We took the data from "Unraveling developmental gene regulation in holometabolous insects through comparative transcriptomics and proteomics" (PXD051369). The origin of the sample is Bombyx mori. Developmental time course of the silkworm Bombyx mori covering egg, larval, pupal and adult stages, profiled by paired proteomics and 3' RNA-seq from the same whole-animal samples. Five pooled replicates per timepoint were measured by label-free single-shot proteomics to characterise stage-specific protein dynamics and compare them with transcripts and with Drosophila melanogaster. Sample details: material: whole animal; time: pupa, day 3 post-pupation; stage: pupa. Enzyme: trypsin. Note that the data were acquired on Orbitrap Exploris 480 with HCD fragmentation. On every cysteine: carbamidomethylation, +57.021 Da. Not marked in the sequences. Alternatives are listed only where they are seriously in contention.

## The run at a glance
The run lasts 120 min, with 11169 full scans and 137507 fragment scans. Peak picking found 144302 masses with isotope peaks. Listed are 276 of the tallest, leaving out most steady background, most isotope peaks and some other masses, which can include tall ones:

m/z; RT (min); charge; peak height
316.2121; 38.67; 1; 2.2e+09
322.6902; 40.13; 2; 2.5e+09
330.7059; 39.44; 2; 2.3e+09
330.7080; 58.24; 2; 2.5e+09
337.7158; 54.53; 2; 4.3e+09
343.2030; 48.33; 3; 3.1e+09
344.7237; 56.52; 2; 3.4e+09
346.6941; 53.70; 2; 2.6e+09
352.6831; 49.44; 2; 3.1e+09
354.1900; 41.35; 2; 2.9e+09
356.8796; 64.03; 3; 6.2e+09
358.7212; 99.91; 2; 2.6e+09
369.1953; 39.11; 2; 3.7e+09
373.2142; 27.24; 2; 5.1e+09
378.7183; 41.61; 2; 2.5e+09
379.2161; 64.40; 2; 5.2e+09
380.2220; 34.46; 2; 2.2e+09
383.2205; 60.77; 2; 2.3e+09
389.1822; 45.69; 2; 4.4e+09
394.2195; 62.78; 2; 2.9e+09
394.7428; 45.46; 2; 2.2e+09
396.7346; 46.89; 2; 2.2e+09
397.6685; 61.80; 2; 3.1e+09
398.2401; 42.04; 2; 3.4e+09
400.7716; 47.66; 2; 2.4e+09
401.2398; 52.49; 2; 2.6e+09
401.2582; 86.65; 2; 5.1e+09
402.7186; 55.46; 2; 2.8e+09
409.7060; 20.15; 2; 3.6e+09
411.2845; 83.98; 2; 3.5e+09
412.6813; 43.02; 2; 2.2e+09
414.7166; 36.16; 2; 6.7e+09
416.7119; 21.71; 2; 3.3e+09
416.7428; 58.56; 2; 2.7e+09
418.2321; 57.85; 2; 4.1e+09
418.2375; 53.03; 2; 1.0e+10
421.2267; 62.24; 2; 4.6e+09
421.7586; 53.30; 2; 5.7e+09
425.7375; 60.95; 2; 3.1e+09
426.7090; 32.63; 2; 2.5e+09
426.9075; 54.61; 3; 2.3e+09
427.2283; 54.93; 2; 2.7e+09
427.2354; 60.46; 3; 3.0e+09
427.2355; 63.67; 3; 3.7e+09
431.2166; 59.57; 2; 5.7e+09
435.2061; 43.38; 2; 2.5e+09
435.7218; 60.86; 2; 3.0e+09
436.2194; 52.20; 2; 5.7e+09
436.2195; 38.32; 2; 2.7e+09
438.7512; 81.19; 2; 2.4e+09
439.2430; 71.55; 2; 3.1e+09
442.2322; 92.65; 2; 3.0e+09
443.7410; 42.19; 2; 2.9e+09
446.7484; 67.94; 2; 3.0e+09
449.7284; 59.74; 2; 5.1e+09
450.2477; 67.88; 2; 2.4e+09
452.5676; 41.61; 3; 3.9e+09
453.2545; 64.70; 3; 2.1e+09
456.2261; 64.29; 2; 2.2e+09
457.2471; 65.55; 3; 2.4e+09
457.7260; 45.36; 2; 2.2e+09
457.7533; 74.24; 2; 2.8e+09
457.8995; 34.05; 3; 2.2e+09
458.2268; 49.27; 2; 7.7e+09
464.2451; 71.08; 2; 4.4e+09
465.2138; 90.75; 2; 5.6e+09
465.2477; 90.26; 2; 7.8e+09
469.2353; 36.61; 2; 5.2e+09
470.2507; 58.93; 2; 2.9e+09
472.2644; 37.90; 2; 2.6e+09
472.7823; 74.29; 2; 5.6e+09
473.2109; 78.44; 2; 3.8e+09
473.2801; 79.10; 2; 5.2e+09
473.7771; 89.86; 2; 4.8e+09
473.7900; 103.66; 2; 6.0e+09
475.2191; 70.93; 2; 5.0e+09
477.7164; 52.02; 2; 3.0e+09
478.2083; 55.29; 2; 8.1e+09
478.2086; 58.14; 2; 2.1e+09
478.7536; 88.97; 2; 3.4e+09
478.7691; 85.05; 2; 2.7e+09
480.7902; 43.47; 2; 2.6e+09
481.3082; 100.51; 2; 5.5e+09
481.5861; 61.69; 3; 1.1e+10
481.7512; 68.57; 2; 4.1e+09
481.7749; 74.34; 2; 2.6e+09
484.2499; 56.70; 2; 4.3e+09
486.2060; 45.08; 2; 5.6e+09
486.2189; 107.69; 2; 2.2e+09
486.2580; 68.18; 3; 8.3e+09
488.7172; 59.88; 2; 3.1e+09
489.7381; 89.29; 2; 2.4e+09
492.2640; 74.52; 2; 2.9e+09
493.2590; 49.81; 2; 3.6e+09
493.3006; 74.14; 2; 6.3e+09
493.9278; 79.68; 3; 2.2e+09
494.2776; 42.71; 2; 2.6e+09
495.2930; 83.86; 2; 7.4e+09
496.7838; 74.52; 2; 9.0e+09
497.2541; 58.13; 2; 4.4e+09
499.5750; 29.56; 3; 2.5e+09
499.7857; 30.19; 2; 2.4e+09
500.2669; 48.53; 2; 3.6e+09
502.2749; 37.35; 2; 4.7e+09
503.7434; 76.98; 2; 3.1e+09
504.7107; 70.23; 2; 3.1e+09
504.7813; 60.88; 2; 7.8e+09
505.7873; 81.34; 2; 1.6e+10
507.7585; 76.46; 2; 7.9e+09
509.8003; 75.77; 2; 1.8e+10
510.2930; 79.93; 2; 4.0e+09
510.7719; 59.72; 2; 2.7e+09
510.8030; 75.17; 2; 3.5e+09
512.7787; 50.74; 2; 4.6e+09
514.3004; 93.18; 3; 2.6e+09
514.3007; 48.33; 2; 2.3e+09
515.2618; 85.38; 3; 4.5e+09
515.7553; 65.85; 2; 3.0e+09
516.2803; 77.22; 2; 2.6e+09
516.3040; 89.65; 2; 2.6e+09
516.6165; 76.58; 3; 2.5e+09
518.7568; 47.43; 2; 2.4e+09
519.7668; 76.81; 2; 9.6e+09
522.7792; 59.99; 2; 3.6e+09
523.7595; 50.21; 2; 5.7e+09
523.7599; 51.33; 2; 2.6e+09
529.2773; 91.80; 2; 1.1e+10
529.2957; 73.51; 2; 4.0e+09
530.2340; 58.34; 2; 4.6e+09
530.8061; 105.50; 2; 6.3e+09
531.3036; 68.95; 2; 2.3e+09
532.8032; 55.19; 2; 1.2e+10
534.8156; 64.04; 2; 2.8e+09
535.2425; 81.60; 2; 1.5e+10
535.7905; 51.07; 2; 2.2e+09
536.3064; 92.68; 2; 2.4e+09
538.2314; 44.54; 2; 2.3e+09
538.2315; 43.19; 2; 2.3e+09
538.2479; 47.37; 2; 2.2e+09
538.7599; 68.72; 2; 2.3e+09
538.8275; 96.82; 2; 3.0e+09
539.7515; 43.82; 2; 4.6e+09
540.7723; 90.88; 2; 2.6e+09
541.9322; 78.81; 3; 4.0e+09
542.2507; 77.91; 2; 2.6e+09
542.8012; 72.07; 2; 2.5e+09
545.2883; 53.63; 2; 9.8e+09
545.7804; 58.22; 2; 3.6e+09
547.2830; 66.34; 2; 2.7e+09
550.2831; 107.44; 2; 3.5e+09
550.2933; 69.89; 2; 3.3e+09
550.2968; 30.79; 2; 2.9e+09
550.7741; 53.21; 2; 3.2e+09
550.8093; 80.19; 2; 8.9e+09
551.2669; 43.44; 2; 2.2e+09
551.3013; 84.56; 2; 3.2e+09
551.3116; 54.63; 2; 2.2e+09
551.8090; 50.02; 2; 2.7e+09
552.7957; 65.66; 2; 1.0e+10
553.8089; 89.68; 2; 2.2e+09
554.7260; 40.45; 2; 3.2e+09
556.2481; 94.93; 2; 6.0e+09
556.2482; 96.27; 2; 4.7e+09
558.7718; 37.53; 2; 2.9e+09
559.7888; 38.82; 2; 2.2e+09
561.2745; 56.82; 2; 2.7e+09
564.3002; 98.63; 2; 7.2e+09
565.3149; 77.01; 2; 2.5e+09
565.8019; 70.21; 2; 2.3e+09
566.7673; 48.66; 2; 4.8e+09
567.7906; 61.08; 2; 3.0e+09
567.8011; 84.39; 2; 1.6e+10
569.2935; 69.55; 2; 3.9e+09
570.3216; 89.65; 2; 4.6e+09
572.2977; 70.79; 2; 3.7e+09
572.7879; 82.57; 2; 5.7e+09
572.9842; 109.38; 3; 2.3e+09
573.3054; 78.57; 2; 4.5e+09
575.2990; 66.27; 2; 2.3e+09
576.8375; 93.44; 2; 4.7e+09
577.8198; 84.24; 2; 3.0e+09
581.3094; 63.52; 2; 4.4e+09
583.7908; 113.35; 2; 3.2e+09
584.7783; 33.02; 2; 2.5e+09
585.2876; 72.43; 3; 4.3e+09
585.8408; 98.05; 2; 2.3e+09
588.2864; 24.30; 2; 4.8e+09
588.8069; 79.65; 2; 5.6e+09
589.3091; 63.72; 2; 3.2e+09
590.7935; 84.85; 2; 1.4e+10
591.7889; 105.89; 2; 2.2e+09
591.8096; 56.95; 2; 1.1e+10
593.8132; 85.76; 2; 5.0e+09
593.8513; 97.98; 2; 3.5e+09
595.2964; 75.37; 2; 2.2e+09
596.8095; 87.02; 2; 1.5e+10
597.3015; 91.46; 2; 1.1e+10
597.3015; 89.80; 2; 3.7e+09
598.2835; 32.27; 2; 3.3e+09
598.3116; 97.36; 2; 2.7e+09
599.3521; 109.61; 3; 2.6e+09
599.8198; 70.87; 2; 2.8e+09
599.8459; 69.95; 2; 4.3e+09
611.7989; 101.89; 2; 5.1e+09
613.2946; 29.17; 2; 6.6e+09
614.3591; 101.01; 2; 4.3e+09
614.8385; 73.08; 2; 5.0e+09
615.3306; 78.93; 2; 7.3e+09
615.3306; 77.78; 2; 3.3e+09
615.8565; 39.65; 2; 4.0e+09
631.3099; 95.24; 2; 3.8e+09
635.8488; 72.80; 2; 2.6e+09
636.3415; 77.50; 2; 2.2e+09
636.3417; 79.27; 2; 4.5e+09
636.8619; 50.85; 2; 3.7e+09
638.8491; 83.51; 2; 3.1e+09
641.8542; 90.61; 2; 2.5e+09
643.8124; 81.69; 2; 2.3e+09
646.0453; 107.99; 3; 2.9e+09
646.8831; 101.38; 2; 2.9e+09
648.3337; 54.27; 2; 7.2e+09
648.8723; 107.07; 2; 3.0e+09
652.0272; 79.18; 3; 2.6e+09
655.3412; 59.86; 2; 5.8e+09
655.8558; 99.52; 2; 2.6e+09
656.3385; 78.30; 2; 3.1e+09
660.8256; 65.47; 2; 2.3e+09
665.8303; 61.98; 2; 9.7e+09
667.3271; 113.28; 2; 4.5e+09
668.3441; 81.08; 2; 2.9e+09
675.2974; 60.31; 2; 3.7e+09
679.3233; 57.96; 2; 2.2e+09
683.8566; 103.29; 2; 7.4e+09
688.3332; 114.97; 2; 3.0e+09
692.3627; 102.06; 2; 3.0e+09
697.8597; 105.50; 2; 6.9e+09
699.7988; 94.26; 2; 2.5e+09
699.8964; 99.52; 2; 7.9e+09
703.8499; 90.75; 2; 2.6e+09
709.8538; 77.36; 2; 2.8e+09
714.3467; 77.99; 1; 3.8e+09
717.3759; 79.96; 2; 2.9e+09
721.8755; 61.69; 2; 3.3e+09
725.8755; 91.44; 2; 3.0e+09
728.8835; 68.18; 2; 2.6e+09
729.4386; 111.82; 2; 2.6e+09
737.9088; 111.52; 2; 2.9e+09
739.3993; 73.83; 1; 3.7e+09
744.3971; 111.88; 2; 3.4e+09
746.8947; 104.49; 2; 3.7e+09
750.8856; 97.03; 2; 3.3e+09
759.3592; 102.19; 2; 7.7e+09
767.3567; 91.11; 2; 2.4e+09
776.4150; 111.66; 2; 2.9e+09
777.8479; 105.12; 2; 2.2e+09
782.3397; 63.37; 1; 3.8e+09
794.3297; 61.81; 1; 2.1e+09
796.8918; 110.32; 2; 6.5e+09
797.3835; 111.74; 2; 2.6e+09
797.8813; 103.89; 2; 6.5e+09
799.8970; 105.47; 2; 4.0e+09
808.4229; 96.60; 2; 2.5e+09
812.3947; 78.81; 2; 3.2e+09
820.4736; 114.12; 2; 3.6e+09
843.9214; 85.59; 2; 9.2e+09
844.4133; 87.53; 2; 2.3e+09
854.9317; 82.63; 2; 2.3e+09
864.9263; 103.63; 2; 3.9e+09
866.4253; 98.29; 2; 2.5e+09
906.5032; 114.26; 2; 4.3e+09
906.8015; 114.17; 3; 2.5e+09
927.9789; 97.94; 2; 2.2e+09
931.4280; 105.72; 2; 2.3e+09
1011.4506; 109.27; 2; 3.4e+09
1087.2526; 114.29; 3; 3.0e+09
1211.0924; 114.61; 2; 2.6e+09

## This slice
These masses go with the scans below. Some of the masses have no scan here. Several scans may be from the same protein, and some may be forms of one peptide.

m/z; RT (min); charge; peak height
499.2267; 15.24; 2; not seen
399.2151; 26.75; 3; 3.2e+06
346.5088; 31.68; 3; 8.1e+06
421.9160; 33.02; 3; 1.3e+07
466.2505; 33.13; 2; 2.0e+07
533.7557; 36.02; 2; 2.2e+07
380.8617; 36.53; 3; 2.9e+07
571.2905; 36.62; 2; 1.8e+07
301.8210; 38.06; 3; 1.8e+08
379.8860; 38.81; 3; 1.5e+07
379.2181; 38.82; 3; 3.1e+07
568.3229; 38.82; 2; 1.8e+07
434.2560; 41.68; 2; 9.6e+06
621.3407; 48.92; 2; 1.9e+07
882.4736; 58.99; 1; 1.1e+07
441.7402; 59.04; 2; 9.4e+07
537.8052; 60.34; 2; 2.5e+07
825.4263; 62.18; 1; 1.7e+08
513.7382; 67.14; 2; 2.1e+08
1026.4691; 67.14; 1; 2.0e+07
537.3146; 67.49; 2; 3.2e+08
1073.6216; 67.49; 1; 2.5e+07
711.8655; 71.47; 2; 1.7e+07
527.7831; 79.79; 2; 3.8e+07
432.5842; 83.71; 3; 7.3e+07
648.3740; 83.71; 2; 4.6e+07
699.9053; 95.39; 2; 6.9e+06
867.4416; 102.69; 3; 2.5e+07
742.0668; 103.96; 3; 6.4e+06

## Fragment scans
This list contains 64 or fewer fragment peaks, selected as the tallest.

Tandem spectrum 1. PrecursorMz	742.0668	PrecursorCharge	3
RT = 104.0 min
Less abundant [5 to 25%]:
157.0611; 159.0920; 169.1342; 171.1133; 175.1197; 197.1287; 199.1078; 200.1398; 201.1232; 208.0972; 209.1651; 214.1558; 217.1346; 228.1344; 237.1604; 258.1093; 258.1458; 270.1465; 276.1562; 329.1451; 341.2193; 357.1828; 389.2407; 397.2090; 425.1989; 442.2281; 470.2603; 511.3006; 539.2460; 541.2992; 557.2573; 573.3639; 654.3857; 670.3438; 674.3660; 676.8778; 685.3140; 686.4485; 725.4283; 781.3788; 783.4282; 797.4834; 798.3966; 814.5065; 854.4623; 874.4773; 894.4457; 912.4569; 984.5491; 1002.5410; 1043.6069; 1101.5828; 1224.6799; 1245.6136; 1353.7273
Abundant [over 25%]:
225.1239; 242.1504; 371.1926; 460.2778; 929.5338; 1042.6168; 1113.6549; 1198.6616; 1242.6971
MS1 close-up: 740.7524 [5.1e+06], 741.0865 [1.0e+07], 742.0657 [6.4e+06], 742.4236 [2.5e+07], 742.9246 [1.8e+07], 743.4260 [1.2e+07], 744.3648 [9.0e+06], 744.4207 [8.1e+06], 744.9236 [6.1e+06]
Peak labels: 511.3006 -> y5; 674.3660 -> y6 +Y; 874.4773 -> y8 +TV; 1002.5410 -> y9 +Q; 1198.6616 -> y11 +PV; 685.3140 -> b6; 798.3966 -> b7 +L; 912.4569 -> b8 +N; 539.2460 -> b5-NH3; 781.3788 -> b7-NH3; 894.4457 -> b8-H2O
First choice: QNALEELNIPVQTVYGHLGK selected as M+1 (good)

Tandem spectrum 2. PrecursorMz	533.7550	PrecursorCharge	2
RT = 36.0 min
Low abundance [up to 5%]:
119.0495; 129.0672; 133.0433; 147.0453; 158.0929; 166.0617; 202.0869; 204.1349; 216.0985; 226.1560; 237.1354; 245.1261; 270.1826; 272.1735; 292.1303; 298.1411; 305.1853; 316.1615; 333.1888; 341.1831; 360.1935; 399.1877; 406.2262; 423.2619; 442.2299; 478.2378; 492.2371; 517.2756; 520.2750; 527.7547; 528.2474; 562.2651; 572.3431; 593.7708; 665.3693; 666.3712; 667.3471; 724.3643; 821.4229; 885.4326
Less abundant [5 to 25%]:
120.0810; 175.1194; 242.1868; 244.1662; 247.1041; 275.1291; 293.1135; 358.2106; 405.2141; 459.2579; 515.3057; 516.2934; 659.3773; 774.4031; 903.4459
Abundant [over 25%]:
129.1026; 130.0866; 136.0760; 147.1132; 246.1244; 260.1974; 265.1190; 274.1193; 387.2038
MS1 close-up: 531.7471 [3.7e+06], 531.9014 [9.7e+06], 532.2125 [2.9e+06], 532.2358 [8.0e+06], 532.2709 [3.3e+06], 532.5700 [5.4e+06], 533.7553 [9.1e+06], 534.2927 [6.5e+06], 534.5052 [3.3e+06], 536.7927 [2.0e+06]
Peak labels: 147.1132 -> y1 +K; 244.1662 -> y2 +P; 358.2106 -> y3 +N; 459.2579 -> y4 +T; 572.3431 -> y5 +I; 659.3773 -> y6 +S; 774.4031 -> y7 +D; 903.4459 -> y8 +E; 293.1135 -> b2 +YE; 129.1026 -> y1-H2O; 130.0866 -> y1-NH3; 226.1560 -> y2-H2O; 341.1831 -> y3-NH3; 442.2299 -> y4-NH3; 885.4326 -> y8-H2O; 265.1190 -> a2; 216.0985 -> internal TN; 136.0760 -> imm(Y)
First choice: YEDSITNPK (firm)

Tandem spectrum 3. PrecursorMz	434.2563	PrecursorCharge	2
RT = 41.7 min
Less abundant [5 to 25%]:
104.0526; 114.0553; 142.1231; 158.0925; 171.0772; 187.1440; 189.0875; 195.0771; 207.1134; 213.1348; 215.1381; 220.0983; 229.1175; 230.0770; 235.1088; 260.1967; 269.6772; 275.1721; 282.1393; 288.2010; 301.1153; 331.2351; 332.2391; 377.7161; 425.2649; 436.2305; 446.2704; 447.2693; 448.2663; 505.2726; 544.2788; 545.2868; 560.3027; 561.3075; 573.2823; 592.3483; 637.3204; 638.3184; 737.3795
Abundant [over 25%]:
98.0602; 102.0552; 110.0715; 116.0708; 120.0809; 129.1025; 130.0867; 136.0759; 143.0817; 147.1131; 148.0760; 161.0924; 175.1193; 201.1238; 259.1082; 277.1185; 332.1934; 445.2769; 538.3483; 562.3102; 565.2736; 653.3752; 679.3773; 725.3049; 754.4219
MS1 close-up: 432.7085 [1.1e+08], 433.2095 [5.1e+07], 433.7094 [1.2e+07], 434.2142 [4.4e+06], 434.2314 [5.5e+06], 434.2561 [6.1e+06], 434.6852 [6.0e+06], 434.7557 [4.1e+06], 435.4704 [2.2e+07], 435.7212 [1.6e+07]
Peak labels: 175.1193 -> y1 +R; 288.2010 -> y2 +I; 425.2649 -> y3 +H; 538.3483 -> y4 +I; 269.6772 -> y4++; 653.3752 -> y5 +D; 754.4219 -> y6 +T; 377.7161 -> y6++; 215.1381 -> b2 +IT; 158.0925 -> y1-NH3; 187.1440 -> a2; 110.0715 -> imm(H)
First choice: ITDIHIR (good)

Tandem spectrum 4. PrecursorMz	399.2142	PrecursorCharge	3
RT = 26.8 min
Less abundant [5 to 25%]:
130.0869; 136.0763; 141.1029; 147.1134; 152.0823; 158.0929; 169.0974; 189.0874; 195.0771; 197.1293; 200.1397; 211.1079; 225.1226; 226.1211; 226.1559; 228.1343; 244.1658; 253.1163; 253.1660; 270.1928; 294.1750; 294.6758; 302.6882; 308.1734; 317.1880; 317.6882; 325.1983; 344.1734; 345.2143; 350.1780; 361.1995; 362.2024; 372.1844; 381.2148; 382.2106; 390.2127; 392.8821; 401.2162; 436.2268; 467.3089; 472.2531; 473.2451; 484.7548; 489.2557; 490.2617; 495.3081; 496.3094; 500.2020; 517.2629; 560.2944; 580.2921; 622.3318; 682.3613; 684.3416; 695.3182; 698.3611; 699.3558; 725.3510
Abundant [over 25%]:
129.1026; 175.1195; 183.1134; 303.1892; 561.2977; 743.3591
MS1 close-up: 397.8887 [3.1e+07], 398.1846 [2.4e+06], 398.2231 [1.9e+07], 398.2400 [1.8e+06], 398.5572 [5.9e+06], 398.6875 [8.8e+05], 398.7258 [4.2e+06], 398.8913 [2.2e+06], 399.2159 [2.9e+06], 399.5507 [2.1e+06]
Peak labels: 147.1134 -> y1 +K; 244.1658 -> y2 +P; 345.2143 -> y3 +T; 517.2629 -> y5 +GD; 743.3591 -> y7 +PE; 372.1844 -> y7++; 436.2268 -> y8++ +K; 484.7548 -> y9++ +P; 228.1343 -> b2 +LN; 129.1026 -> y1-H2O; 130.0869 -> y1-NH3; 226.1559 -> y2-H2O; 725.3510 -> y7-H2O; 211.1079 -> b2-NH3; 200.1397 -> a2; 500.2020 -> internal PEGDT
First choice: LNPKPEGDTPK (firm)

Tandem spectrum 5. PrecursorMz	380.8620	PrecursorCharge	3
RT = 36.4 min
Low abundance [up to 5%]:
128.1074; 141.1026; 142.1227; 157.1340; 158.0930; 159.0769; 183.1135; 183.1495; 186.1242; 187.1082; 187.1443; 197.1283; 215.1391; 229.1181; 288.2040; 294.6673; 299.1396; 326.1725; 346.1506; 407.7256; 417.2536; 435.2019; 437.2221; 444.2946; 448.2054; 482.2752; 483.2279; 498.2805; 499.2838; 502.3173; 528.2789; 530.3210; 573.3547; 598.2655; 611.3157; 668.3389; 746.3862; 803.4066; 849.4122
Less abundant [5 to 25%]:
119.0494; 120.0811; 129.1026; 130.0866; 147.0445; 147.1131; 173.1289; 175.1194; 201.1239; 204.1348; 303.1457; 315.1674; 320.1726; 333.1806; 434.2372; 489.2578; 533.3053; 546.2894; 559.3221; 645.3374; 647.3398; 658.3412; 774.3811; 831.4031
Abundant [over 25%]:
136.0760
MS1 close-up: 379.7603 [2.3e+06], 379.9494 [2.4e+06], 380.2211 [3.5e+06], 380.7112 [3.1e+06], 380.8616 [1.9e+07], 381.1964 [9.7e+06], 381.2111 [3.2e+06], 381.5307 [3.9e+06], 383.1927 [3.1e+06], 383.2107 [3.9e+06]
Peak labels: 147.1131 -> y1 +K; 204.1348 -> y2 +G; 333.1806 -> y3 +E; 448.2054 -> y4 +D; 658.3412 -> y6 +PL; 407.7256 -> y7++ +R; 489.2578 -> y8++ +Y; 129.1026 -> y1-H2O; 130.0866 -> y1-NH3; 186.1242 -> y2-H2O; 187.1082 -> y2-NH3; 315.1674 -> y3-H2O; 299.1396 -> a2; 201.1239 -> internal LD-CO; 229.1181 -> internal LD; 320.1726 -> internal YR; 326.1725 -> internal PLD; 482.2752 -> internal RPLD; 136.0760 -> imm(Y)
First choice: YYRPLDEGK (firm)

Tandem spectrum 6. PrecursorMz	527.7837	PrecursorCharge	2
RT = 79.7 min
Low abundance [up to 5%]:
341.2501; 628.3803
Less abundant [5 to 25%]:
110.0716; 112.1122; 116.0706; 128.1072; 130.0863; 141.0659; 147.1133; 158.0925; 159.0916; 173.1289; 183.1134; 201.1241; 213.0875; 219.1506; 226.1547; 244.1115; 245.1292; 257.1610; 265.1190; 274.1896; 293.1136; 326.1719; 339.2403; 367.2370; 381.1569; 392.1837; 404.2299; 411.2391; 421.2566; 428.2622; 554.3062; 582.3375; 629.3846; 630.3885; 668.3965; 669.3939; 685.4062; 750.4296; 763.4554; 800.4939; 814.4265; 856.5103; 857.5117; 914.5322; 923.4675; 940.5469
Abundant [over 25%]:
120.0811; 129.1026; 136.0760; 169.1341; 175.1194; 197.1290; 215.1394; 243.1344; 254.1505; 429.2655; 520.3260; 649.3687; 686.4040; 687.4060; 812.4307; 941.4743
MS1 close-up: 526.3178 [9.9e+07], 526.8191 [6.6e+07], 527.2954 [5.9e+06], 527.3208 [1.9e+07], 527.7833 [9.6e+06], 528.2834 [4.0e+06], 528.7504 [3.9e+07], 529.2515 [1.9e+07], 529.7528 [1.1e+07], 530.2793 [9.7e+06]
Peak labels: 175.1194 -> y1 +R; 274.1896 -> y2 +V; 421.2566 -> y3 +F; 520.3260 -> y4 +V; 649.3687 -> y5 +E; 812.4307 -> y6 +Y; 941.4743 -> y7 +E; 243.1344 -> b2 +LE; 158.0925 -> y1-NH3; 257.1610 -> y2-NH3; 404.2299 -> y3-NH3; 923.4675 -> y7-H2O; 215.1394 -> a2; 265.1190 -> internal EY-CO; 293.1136 -> internal EY; 392.1837 -> internal YEV; 120.0811 -> imm(F); 136.0760 -> imm(Y)
First choice: LEYEVFVR (firm)

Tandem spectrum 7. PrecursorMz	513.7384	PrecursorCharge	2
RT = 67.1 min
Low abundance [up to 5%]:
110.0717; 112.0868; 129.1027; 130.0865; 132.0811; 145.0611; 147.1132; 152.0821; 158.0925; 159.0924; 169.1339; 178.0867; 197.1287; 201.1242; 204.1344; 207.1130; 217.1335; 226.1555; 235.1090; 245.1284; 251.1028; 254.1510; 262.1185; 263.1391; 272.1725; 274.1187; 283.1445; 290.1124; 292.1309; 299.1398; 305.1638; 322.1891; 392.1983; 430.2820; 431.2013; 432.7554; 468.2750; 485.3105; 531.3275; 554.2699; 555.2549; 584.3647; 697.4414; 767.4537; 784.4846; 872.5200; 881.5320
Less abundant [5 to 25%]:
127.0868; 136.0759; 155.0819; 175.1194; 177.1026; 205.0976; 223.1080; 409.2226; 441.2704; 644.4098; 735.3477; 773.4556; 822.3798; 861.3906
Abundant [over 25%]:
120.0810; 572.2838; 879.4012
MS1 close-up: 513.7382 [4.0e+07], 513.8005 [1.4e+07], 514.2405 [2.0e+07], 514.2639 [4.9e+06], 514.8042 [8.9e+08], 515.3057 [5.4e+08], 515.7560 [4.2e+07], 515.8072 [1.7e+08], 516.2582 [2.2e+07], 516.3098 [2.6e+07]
Peak labels: 175.1194 -> y1 +R; 322.1891 -> y2 +F; 409.2226 -> y3 +S; 572.2838 -> y4 +Y; 735.3477 -> y5 +Y; 822.3798 -> y6 +S; 879.4012 -> y7 +G; 205.0976 -> b2 +FG; 292.1309 -> b3 +S; 158.0925 -> y1-NH3; 305.1638 -> y2-NH3; 392.1983 -> y3-NH3; 554.2699 -> y4-H2O; 555.2549 -> y4-NH3; 861.3906 -> y7-H2O; 431.2013 -> y7-H2O++; 274.1187 -> b3-H2O; 177.1026 -> a2; 145.0611 -> internal GS; 207.1130 -> internal SF-CO; 223.1080 -> internal SY-CO; 235.1090 -> internal SF; 251.1028 -> internal SY; 112.0868 -> imm(R-NH3); 120.0810 -> imm(F); 136.0759 -> imm(Y)
First choice: FGSYYSFR (firm)
Further peaks fit a co-eluting peptide: GPVELTGVVR, 2+, precursor 513.80. Ions: 155.0819 -> b2; 254.1510 -> b3; 531.3275 -> y5; 644.4098 -> y6; 773.4556 -> y7; 872.5200 -> y8

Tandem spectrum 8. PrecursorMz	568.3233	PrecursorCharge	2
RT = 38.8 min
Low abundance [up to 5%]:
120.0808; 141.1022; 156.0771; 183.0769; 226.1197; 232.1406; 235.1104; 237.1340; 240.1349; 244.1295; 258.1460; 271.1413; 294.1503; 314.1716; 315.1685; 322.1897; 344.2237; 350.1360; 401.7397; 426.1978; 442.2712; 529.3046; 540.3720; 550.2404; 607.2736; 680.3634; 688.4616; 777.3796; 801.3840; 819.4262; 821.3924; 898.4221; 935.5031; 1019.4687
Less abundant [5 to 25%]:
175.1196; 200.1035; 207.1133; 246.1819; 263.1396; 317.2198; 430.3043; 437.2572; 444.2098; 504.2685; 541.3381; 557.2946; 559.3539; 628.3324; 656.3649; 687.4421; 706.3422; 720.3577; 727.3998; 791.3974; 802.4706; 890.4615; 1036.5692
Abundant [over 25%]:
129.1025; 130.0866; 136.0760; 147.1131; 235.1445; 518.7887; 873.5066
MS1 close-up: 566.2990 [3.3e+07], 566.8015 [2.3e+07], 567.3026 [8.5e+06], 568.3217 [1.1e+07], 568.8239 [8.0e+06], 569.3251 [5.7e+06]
Peak labels: 147.1131 -> y1 +K; 246.1819 -> y2 +V; 317.2198 -> y3 +A; 430.3043 -> y4 +I; 687.4421 -> y6 +KE; 344.2237 -> y6++; 802.4706 -> y7 +D; 401.7397 -> y7++; 873.5066 -> y8 +A; 437.2572 -> y8++; 1036.5692 -> y9 +Y; 518.7887 -> y9++; 263.1396 -> b2 +VY; 706.3422 -> b6; 819.4262 -> b7 +I; 890.4615 -> b8 +A; 129.1025 -> y1-H2O; 130.0866 -> y1-NH3; 541.3381 -> y5-H2O; 235.1445 -> a2; 207.1133 -> internal YA-CO; 235.1104 -> internal YA; 240.1349 -> internal KE-H2O; 244.1295 -> internal DK; 258.1460 -> internal KE; 314.1716 -> internal EIA; 315.1685 -> internal ADK; 350.1360 -> internal YAD; 444.2098 -> internal ADKE; 136.0760 -> imm(Y)
First choice: VYADKEIAVK (firm)

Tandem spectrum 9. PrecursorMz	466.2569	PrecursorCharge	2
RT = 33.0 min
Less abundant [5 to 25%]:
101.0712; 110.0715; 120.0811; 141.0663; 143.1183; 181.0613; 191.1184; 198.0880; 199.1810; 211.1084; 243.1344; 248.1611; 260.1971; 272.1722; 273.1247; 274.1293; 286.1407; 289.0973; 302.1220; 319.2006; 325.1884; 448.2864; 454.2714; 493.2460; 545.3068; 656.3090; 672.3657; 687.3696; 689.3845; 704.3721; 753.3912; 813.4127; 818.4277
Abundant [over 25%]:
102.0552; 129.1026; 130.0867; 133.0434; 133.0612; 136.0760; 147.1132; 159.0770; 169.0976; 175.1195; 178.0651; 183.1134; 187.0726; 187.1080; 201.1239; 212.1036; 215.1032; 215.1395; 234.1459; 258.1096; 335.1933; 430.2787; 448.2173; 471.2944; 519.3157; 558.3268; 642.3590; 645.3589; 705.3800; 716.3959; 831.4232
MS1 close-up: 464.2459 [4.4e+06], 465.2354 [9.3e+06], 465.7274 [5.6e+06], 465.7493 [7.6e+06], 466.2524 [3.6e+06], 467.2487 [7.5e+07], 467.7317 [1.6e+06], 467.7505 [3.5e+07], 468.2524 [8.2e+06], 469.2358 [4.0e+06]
Peak labels: 147.1132 -> y1 +K; 248.1611 -> y2 +T; 319.2006 -> y3 +A; 689.3845 -> y6 +QEI; 818.4277 -> y7 +E; 243.1344 -> b2 +LE; 129.1026 -> y1-H2O; 130.0867 -> y1-NH3; 215.1395 -> a2; 101.0712 -> imm(Q); 102.0552 -> imm(E)
First choice: LEQEIATK (good)
Further peaks fit a co-eluting peptide: EVGEAITSK, 2+, precursor 467.25. Ions: 234.1459 -> y2; 286.1407 -> b3; 335.1933 -> y3; 519.3157 -> y5; 705.3800 -> y7

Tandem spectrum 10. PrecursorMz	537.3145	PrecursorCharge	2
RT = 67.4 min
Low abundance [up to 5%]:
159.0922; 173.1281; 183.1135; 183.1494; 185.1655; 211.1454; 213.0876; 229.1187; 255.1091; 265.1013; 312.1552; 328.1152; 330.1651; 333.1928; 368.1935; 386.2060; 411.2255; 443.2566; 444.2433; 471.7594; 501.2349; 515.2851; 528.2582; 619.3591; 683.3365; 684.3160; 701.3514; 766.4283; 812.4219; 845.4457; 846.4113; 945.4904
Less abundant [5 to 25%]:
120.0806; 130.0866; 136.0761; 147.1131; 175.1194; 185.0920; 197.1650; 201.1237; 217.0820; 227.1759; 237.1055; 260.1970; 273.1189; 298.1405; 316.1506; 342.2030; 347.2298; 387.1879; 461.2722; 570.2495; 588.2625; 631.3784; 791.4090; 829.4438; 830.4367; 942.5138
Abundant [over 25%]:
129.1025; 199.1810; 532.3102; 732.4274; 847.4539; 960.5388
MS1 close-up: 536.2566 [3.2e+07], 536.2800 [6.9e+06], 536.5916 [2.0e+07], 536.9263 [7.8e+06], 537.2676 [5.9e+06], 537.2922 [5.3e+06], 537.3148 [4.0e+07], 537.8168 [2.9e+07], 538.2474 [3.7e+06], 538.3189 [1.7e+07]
Peak labels: 147.1131 -> y1 +K; 260.1970 -> y2 +L; 347.2298 -> y3 +S; 461.2722 -> y4 +N; 532.3102 -> y5 +A; 631.3784 -> y6 +V; 732.4274 -> y7 +T; 847.4539 -> y8 +D; 960.5388 -> y9 +L; 227.1759 -> b2 +IL; 342.2030 -> b3 +D; 129.1025 -> y1-H2O; 130.0866 -> y1-NH3; 444.2433 -> y4-NH3; 515.2851 -> y5-NH3; 829.4438 -> y8-H2O; 199.1810 -> a2; 173.1281 -> internal TV-CO; 183.1135 -> internal TV-H2O; 201.1237 -> internal TV; 217.0820 -> internal DT; 229.1187 -> internal LD; 255.1091 -> internal ANS-H2O; 273.1189 -> internal ANS; 298.1405 -> internal DTV-H2O; 312.1552 -> internal LDT-H2O; 316.1506 -> internal DTV; 330.1651 -> internal LDT; 386.2060 -> internal TVAN; 387.1879 -> internal DTVA
First choice: ILDTVANSLK (firm)

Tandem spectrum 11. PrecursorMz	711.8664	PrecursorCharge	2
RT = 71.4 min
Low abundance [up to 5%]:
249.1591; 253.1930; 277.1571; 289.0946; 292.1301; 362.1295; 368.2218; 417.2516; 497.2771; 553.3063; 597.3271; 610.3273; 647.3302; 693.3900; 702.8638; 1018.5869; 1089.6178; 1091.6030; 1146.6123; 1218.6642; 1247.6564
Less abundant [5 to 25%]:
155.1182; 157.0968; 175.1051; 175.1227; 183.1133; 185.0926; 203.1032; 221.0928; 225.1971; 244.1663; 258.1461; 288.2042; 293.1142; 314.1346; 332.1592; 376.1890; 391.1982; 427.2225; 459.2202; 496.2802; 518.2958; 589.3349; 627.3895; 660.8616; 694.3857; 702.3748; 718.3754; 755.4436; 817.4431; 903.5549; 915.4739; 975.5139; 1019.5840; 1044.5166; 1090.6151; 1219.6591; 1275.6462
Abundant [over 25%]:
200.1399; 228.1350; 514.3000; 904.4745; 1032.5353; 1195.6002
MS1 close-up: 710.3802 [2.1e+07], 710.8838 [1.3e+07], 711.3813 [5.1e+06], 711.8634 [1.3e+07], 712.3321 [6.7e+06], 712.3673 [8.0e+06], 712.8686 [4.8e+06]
Peak labels: 417.2516 -> y3 +IER; 518.2958 -> y4 +T; 589.3349 -> y5 +A; 718.3754 -> y6 +E; 817.4431 -> y7 +V; 904.4745 -> y8 +S; 975.5139 -> y9 +A; 1032.5353 -> y10 +G; 1195.6002 -> y11 +Y; 228.1350 -> b2 +NL; 391.1982 -> b3 +Y; 200.1399 -> a2; 702.8638 -> precursor-H2O++; 221.0928 -> internal YG; 249.1591 -> internal LY-CO; 258.1461 -> internal ASV; 277.1571 -> internal LY; 292.1301 -> internal YGA
First choice: NLYGASVEATIER (firm)
Further peaks fit a co-eluting peptide: ESYECQLPELR, 2+, precursor 712.33. Ions: 288.2042 -> y2; 514.3000 -> y4; 755.4436 -> y6; 915.4739 -> y7; 1044.5166 -> y8

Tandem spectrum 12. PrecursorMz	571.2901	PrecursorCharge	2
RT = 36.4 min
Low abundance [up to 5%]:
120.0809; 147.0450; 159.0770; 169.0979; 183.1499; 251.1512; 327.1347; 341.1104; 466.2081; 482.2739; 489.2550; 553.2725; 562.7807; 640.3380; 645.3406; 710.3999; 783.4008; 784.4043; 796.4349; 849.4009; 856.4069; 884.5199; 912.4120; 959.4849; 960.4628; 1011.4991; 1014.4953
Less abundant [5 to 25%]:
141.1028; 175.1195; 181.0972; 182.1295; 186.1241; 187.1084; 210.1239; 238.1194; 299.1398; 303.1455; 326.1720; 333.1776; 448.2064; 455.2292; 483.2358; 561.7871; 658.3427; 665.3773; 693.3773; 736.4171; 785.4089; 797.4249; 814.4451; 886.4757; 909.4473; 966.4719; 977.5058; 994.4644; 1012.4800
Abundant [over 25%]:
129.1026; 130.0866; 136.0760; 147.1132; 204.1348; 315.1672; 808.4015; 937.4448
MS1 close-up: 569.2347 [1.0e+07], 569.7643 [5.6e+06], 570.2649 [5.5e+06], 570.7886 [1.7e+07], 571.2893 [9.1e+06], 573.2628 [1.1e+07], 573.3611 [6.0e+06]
Peak labels: 147.1132 -> y1 +K; 204.1348 -> y2 +G; 333.1776 -> y3 +E; 448.2064 -> y4 +D; 658.3427 -> y6 +PL; 814.4451 -> y7 +R; 977.5058 -> y8 +Y; 489.2550 -> y8++; 327.1347 -> b2 +YY; 483.2358 -> b3 +R; 693.3773 -> b5 +PL; 808.4015 -> b6 +D; 937.4448 -> b7 +E; 994.4644 -> b8 +G; 129.1026 -> y1-H2O; 130.0866 -> y1-NH3; 186.1241 -> y2-H2O; 187.1084 -> y2-NH3; 315.1672 -> y3-H2O; 640.3380 -> y6-H2O; 796.4349 -> y7-H2O; 797.4249 -> y7-NH3; 466.2081 -> b3-NH3; 299.1398 -> a2; 665.3773 -> a5; 909.4473 -> a7; 966.4719 -> a8; 561.7871 -> precursor-H2O++; 326.1720 -> internal PLD; 482.2739 -> internal RPLD; 136.0760 -> imm(Y)
First choice: YYRPLDEGK selected as M+1 (firm)

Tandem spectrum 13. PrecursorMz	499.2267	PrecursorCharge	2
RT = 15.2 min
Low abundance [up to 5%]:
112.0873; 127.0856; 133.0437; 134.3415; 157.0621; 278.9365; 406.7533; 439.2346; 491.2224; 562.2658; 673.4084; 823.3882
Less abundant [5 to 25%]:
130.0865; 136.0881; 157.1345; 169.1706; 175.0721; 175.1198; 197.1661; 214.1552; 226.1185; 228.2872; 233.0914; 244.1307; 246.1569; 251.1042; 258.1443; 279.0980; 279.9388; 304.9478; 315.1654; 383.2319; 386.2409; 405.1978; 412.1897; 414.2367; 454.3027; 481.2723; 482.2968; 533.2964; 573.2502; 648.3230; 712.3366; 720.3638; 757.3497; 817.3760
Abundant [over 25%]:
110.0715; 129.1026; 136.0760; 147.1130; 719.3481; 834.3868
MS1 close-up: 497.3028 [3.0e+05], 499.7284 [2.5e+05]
Peak labels: 147.1130 -> y1 +K; 405.1978 -> y3 +EE; 533.2964 -> y4 +K; 648.3230 -> y5 +D; 719.3481 -> y6 +A; 834.3868 -> y7 +D; 279.0980 -> b2 +YD; 129.1026 -> y1-H2O; 130.0865 -> y1-NH3; 258.1443 -> y2-H2O; 251.1042 -> a2; 244.1307 -> internal DK; 315.1654 -> internal ADK; 136.0760 -> imm(Y)
First choice: YDADKEEK (firm)

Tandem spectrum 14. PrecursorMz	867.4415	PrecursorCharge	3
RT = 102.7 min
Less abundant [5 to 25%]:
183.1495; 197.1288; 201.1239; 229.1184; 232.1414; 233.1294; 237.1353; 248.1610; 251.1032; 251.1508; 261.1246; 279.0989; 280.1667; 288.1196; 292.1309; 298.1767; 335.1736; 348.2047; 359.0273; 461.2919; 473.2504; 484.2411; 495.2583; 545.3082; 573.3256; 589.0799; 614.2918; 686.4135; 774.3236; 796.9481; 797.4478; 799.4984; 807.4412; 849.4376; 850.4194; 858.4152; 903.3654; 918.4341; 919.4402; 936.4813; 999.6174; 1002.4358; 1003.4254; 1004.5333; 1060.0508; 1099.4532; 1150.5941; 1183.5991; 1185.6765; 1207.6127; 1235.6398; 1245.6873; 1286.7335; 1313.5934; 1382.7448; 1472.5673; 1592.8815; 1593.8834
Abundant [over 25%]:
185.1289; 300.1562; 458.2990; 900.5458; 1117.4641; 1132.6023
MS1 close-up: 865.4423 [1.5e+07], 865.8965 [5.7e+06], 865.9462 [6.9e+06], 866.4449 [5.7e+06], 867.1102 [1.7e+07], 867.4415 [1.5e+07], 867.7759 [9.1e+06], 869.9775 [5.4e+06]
Peak labels: 232.1414 -> y2 +GR; 545.3082 -> y5 +AIE; 807.4412 -> y7 +YV; 936.4813 -> y8 +E; 1132.6023 -> y10 +PV; 1245.6873 -> y11 +L; 1382.7448 -> y12 +H; 1592.8815 -> y14 +PL; 796.9481 -> y14++; 1004.5333 -> y18++; 1150.5941 -> y20++ +YQ(deam); 185.1289 -> b2 +AI; 300.1562 -> b3 +D; 1060.0508 -> y19-H2O++; 348.2047 -> internal PLH; 461.2919 -> internal PLHL; 797.4478 -> y14++ iso1; 1593.8834 -> y14 iso1
First choice: AIDYQ(deam)ENTAPLHLPVEYVAIEGR selected as M+1 (tentative) / AIDYQENTAPLHLPVEYVAIEGR selected as M+2 (speculative) / AIDYQEN(deam)TAPLHLPVEYVAIEGR selected as M+1 (speculative)
A deamidated peptide is hard to tell from a heavier isotope of the unmodified one.
Further peaks fit a co-eluting peptide: VHTEFCEVDPVTGEVTLIDPITK, 3+, precursor 867.10. Ions: 237.1353 -> b2; 248.1610 -> y2; 458.2990 -> y4; 573.3256 -> y5; 614.2918 -> b5; 686.4135 -> y6; 774.3236 -> b6; 799.4984 -> y7; 900.5458 -> y8; 903.3654 -> b7; 999.6174 -> y9; 1002.4358 -> b8; 1117.4641 -> b9; 1185.6765 -> y11; 1313.5934 -> b11

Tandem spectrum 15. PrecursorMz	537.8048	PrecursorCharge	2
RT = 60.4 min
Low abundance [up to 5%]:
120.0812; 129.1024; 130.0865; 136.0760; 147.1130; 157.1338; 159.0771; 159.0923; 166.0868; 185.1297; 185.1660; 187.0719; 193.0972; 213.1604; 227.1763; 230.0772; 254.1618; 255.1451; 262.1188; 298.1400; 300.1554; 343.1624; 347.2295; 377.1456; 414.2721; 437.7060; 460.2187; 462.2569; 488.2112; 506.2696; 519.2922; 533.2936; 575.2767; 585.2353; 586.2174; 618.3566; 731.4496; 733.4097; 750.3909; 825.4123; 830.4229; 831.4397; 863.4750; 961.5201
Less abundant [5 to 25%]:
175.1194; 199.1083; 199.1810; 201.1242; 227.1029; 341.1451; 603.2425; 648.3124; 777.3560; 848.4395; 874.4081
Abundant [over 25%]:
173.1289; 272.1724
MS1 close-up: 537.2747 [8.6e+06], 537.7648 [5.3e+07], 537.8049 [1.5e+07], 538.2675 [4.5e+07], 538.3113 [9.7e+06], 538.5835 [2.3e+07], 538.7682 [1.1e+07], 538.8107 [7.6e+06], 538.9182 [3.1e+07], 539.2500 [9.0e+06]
Relative to scan 10, the neutral mass is about 0.98 Da heavier. Recurring here: that scan's b2, y1 and y3. Shifted by that mass: that scan's y4 to 462.2569, y5 to 533.2936, y7 to 733.4097, y8 to 848.4395, y9 to 961.5201.
Peak labels: 147.1130 -> y1 +K; 347.2295 -> y3 +SL; 462.2569 -> y4 +N(deam); 533.2936 -> y5 +A; 733.4097 -> y7 +TV; 848.4395 -> y8 +D; 961.5201 -> y9 +L; 227.1763 -> b2 +IL; 129.1024 -> y1-H2O; 130.0865 -> y1-NH3; 830.4229 -> y8-H2O; 199.1810 -> a2
First choice: ILDTVAN(deam)SLK (good)

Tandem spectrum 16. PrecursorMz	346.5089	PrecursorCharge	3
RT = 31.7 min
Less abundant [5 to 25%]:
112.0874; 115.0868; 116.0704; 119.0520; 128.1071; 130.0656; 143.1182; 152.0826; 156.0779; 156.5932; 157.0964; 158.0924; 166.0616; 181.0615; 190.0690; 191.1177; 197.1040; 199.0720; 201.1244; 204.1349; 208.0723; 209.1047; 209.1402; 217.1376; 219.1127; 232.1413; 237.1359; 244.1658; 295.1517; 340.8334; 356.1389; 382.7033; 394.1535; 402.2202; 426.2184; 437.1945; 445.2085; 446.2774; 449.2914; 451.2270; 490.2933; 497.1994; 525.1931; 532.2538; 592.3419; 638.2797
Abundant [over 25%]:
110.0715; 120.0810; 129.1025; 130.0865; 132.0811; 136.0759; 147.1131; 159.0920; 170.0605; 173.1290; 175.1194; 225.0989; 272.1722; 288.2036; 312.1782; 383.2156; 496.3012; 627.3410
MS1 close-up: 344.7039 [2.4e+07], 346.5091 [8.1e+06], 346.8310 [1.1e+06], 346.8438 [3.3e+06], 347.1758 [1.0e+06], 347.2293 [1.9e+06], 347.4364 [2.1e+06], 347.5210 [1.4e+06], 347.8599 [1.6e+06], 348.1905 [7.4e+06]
Peak labels: 175.1194 -> y1 +R; 312.1782 -> y2 +H; 156.5932 -> y2++; 383.2156 -> y3 +A; 496.3012 -> y4 +L; 627.3410 -> y5 +M; 382.7033 -> y6++ +H; 426.2184 -> y7++ +S; 158.0924 -> y1-NH3; 295.1517 -> y2-NH3; 340.8334 -> precursor-NH3+++; 356.1389 -> internal SHM; 110.0715 -> imm(H); 112.0874 -> imm(R-NH3); 159.0920 -> imm(W)
First choice: WSHMLAHR (firm)

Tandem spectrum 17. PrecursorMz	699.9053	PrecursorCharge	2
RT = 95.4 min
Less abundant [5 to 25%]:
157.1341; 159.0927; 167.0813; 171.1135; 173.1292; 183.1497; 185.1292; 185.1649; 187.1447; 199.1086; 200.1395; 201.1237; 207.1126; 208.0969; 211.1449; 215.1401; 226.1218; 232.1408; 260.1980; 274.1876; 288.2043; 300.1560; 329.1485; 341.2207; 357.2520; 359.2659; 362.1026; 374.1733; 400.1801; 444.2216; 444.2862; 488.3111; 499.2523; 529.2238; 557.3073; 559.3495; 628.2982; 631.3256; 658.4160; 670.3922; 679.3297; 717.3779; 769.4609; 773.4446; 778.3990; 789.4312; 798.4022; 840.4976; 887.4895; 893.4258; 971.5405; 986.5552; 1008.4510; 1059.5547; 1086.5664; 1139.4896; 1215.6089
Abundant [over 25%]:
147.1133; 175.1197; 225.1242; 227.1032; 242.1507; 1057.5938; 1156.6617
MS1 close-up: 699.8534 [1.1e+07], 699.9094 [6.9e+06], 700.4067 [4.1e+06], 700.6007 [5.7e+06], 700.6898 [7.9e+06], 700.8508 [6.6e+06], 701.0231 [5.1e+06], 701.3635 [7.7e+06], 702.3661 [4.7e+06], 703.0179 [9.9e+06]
Peak labels: 147.1133 -> y1 +K; 260.1980 -> y2 +L; 359.2659 -> y3 +V; 488.3111 -> y4 +E; 559.3495 -> y5 +A; 658.4160 -> y6 +V; 773.4446 -> y7 +D; 887.4895 -> y8 +N; 986.5552 -> y9 +V; 1057.5938 -> y10 +A; 1156.6617 -> y11 +V; 242.1507 -> b2 +LQ; 341.2207 -> b3 +V; 225.1242 -> b2-NH3; 300.1560 -> internal VAE; 329.1485 -> internal VND
First choice: LQVAVNDVAEVLK selected as M+1 (firm)

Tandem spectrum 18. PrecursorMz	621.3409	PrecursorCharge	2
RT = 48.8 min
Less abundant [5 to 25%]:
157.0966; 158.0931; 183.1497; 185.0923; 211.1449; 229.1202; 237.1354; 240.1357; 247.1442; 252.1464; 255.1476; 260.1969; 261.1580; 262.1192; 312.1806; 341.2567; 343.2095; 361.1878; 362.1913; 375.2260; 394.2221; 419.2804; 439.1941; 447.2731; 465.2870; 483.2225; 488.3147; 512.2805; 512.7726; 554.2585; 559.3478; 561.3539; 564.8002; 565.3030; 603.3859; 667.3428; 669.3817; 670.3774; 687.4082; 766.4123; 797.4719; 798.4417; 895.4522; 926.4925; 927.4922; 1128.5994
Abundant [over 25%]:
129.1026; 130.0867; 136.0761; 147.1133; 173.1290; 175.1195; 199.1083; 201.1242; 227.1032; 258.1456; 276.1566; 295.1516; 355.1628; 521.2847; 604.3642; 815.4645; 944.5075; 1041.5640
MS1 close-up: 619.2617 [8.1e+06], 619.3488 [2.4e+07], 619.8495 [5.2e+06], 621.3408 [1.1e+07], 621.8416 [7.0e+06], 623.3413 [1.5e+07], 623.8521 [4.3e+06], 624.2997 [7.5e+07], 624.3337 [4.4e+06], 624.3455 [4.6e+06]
Peak labels: 147.1133 -> y1 +K; 276.1566 -> y2 +E; 375.2260 -> y3 +V; 488.3147 -> y4 +L; 559.3478 -> y5 +A; 687.4082 -> y6 +Q; 815.4645 -> y7 +Q; 944.5075 -> y8 +E; 1041.5640 -> y9 +P; 521.2847 -> y9++; 1128.5994 -> y10 +S; 564.8002 -> y10++; 201.1242 -> b2 +IS; 129.1026 -> y1-H2O; 130.0867 -> y1-NH3; 258.1456 -> y2-H2O; 670.3774 -> y6-NH3; 798.4417 -> y7-NH3; 926.4925 -> y8-H2O; 512.2805 -> y9-H2O++; 512.7726 -> y9-NH3++; 173.1290 -> a2; 157.0966 -> internal SP-CO; 185.0923 -> internal SP; 199.1083 -> internal PE-CO; 227.1032 -> internal PE; 229.1202 -> internal VE; 355.1628 -> internal PEQ; 483.2225 -> internal PEQQ; 554.2585 -> internal PEQQA; 667.3428 -> internal PEQQAL; 565.3030 -> y10++ iso1; 927.4922 -> y8-H2O iso1
First choice: ISPEQQALVEK (firm)

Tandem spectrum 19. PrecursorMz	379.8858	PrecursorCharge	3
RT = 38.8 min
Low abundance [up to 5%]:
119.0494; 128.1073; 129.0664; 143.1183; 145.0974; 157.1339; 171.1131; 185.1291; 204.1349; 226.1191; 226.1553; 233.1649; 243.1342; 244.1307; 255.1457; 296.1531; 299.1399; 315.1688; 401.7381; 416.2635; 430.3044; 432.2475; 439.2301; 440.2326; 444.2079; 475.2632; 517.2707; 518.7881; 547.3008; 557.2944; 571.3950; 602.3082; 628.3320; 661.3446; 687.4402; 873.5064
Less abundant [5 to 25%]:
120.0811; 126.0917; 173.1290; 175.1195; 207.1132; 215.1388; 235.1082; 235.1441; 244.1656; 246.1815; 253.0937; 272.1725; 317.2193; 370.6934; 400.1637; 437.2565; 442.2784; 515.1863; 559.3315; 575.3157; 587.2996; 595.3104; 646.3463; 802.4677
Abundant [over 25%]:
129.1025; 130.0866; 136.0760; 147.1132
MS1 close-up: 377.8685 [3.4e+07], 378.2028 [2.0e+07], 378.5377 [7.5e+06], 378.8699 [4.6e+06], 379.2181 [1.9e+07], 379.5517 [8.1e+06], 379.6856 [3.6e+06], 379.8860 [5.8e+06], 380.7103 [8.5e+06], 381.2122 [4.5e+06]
Peak labels: 147.1132 -> y1 +K; 246.1815 -> y2 +V; 317.2193 -> y3 +A; 430.3044 -> y4 +I; 687.4402 -> y6 +KE; 802.4677 -> y7 +D; 401.7381 -> y7++; 873.5064 -> y8 +A; 437.2565 -> y8++; 518.7881 -> y9++ +Y; 129.1025 -> y1-H2O; 130.0866 -> y1-NH3; 235.1441 -> a2; 315.1688 -> internal ADK; 444.2079 -> internal ADKE; 136.0760 -> imm(Y)
First choice: VYADKEIAVK selected as M+2 (firm)

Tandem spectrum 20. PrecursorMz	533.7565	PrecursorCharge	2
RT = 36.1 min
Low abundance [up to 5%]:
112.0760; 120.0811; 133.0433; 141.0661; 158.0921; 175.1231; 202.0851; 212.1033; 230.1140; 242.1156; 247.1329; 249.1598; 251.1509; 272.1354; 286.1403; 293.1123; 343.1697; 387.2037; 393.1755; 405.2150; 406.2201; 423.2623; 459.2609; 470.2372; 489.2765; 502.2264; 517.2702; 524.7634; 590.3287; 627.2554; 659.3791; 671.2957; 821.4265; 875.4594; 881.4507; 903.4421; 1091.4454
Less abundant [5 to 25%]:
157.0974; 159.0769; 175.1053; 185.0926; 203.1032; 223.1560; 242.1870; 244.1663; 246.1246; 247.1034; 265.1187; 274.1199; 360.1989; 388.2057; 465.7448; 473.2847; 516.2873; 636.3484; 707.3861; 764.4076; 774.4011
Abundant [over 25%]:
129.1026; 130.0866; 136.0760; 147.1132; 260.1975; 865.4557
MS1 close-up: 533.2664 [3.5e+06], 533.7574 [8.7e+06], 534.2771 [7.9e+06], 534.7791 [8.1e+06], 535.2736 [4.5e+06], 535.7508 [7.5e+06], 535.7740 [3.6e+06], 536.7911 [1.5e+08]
The same precursor as scan 2 and at about the same time. Shared peaks include that scan's b2, y1, y2, y4, y6, y7 and y8.
Peak labels: 147.1132 -> y1 +K; 244.1663 -> y2 +P; 459.2609 -> y4 +TN; 659.3791 -> y6 +SI; 774.4011 -> y7 +D; 903.4421 -> y8 +E; 293.1123 -> b2 +YE; 129.1026 -> y1-H2O; 130.0866 -> y1-NH3; 265.1187 -> a2; 136.0760 -> imm(Y)
First choice: YEDSITNPK (firm)

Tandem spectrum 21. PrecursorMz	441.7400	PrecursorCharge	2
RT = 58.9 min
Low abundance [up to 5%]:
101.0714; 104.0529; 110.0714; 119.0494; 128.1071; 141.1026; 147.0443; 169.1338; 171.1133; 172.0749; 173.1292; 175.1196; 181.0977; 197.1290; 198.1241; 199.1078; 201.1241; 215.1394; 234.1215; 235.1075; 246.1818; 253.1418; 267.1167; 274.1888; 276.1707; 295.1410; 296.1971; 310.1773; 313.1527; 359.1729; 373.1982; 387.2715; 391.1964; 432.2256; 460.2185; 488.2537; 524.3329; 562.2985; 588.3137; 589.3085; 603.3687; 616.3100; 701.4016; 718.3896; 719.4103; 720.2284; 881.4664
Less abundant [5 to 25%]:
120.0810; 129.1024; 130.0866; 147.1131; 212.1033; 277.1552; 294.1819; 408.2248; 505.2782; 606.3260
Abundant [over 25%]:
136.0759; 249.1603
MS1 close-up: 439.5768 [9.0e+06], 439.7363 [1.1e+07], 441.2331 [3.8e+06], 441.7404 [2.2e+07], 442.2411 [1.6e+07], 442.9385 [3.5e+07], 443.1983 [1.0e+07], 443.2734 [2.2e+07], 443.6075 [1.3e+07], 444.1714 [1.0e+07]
Peak labels: 147.1131 -> y1 +K; 294.1819 -> y2 +F; 408.2248 -> y3 +N; 505.2782 -> y4 +P; 253.1418 -> y4++; 606.3260 -> y5 +T; 719.4103 -> y6 +L; 277.1552 -> b2 +YL; 129.1024 -> y1-H2O; 130.0866 -> y1-NH3; 276.1707 -> y2-H2O; 391.1964 -> y3-NH3; 488.2537 -> y4-NH3; 588.3137 -> y5-H2O; 701.4016 -> y6-H2O; 249.1603 -> a2; 171.1133 -> internal TP-CO; 181.0977 -> internal TP-H2O; 197.1290 -> internal LT-H2O; 199.1078 -> internal TP; 212.1033 -> internal PN; 215.1394 -> internal LT; 295.1410 -> internal TPN-H2O; 313.1527 -> internal TPN; 359.1729 -> internal PNF; 460.2185 -> internal TPNF; 120.0810 -> imm(F); 136.0759 -> imm(Y)
First choice: YLTPNFK (firm)

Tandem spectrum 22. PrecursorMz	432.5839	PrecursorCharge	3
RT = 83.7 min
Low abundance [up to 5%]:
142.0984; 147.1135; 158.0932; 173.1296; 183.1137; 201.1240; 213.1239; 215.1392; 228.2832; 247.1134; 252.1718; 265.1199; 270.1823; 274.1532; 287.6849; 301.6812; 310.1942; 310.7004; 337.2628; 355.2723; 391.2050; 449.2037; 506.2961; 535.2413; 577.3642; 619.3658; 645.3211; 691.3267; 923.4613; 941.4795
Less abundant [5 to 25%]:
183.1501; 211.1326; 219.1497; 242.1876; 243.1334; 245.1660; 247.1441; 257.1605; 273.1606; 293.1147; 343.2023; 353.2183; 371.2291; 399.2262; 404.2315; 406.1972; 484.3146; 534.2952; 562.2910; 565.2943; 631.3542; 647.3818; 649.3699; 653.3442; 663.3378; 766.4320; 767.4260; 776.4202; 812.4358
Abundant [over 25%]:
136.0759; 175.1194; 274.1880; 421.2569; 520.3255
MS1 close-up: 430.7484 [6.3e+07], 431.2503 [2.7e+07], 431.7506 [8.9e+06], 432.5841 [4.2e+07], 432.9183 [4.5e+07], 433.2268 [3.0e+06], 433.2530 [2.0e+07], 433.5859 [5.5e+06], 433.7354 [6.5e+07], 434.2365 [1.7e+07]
Relative to scan 6, this peptide measures about 241.18 Da heavier. The peaks in common include that scan's y1, y2, y3, y4, y5, y6 and y7. Moved by the same mass: scan 6's b2 to 484.3146 (b4 here).
Peak labels: 175.1194 -> y1 +R; 274.1880 -> y2 +V; 421.2569 -> y3 +F; 211.1326 -> y3++; 520.3255 -> y4 +V; 649.3699 -> y5 +E; 812.4358 -> y6 +Y; 941.4795 -> y7 +E; 242.1876 -> b2 +LK; 355.2723 -> b3 +L; 484.3146 -> b4 +E; 647.3818 -> b5 +Y; 776.4202 -> b6 +E; 158.0932 -> y1-NH3; 257.1605 -> y2-NH3; 404.2315 -> y3-NH3; 631.3542 -> y5-H2O; 923.4613 -> y7-H2O; 337.2628 -> b3-H2O; 215.1392 -> internal LE-CO; 219.1497 -> internal VF-CO; 243.1334 -> internal LE; 247.1441 -> internal VF; 265.1199 -> internal EY-CO; 293.1147 -> internal EY; 353.2183 -> internal KLE-H2O; 371.2291 -> internal KLE; 406.1972 -> internal LEY; 534.2952 -> internal KLEY; 535.2413 -> internal LEYE; 136.0759 -> imm(Y)
First choice: LKLEYEVFVR (firm)

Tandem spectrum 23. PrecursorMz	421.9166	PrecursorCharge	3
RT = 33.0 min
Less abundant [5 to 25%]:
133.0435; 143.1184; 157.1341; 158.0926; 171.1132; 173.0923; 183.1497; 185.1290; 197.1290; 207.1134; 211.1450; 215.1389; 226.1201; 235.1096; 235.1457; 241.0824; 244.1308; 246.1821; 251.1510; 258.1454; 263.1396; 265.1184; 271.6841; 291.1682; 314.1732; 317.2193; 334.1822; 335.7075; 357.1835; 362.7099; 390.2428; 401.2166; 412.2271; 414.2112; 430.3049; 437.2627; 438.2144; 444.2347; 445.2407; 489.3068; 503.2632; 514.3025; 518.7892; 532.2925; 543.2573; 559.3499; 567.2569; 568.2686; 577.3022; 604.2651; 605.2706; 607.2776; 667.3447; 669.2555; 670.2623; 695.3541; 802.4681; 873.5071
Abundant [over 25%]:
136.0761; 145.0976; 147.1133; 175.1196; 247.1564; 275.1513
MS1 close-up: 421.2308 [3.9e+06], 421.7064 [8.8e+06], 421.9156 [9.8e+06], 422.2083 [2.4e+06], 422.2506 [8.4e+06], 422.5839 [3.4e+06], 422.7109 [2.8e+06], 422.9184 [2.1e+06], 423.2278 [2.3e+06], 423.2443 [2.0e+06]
Compared with scan 8, this peptide measures about 128.10 Da heavier. Recurring here: scan 8's y1, y2, y3, y4, y7, y8 and y9++.
Peak labels: 147.1133 -> y1 +K; 246.1821 -> y2 +V; 317.2193 -> y3 +A; 430.3049 -> y4 +I; 559.3499 -> y5 +E; 802.4681 -> y7 +DK; 873.5071 -> y8 +A; 518.7892 -> y9++ +Y; 577.3022 -> b5; 335.7075 -> y6-NH3++; 211.1450 -> b2-NH3; 314.1732 -> internal EIA; 136.0761 -> imm(Y)
First choice: KVYADKEIAVK (firm)

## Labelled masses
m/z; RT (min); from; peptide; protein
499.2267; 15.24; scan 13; YDADKEEK; Vacuolar protein sorting-associated protein 13 (A0A8R2LXK8)
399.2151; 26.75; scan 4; LNPKPEGDTPK; Vacuolar protein sorting-associated protein 13 (A0A8R2LXK8)
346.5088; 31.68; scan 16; WSHMLAHR; Vacuolar protein sorting-associated protein 13 (A0A8R2LXK8)
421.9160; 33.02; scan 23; KVYADKEIAVK; BmorCPG21
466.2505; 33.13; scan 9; LEQEIATK; Vacuolar protein sorting-associated protein 13 (A0A8R2LXK8)
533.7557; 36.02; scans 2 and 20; YEDSITNPK; Vacuolar protein sorting-associated protein 13 (A0A8R2LXK8)
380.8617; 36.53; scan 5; YYRPLDEGK; BmorCPG21
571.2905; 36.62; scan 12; YYRPLDEGK selected as M+1; BmorCPG21
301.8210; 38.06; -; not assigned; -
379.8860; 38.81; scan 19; VYADKEIAVK selected as M+2; BmorCPG21
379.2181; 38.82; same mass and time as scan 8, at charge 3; VYADKEIAVK; BmorCPG21
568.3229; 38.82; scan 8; VYADKEIAVK; BmorCPG21
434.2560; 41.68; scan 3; ITDIHIR; Vacuolar protein sorting-associated protein 13 (A0A8R2LXK8)
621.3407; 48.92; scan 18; ISPEQQALVEK; Vacuolar protein sorting-associated protein 13 (A0A8R2LXK8)
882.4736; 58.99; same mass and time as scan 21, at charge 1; YLTPNFK; BmorCPG21
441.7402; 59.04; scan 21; YLTPNFK; BmorCPG21
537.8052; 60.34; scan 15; ILDTVAN(deam)SLK; BmorCPG21
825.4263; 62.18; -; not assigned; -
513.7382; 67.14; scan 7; FGSYYSFR; BmorCPG21
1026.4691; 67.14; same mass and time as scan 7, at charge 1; FGSYYSFR; BmorCPG21
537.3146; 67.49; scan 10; ILDTVANSLK; BmorCPG21
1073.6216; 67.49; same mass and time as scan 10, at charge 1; ILDTVANSLK; BmorCPG21
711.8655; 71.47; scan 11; NLYGASVEATIER; Vacuolar protein sorting-associated protein 13 (A0A8R2LXK8)
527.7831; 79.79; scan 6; LEYEVFVR; BmorCPG21
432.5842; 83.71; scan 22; LKLEYEVFVR; BmorCPG21
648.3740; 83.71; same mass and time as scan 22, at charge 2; LKLEYEVFVR; BmorCPG21
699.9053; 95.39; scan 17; LQVAVNDVAEVLK selected as M+1; Vacuolar protein sorting-associated protein 13 (A0A8R2LXK8)
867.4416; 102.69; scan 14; AIDYQ(deam)ENTAPLHLPVEYVAIEGR selected as M+1 (uncertain); Vacuolar protein sorting-associated protein 13 (A0A8R2LXK8)
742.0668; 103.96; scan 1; QNALEELNIPVQTVYGHLGK selected as M+1; Vacuolar protein sorting-associated protein 13 (A0A8R2LXK8)

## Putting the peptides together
- Scans 1, 2, 3, 4, 9, 11, 13, 14, 16, 17, 18 and 20: 11 peptides of Vacuolar protein sorting-associated protein 13 (A0A8R2LXK8). These scans cover residues 45-64, 73-85, 98-105, 153-168, 233-240, 262-272, 354-361, 381-391, 468-490 and 496-508 of its 3273 residues.
- Scans 5, 6, 7, 8, 10, 12, 15, 19, 21, 22 and 23: 8 peptides of Putative cuticle protein (BmorCPG21, C0H6E8). These scans cover residues 40-48, 188-198, 201-207, 230-237, 241-250 and 253-262 of its 268 residues.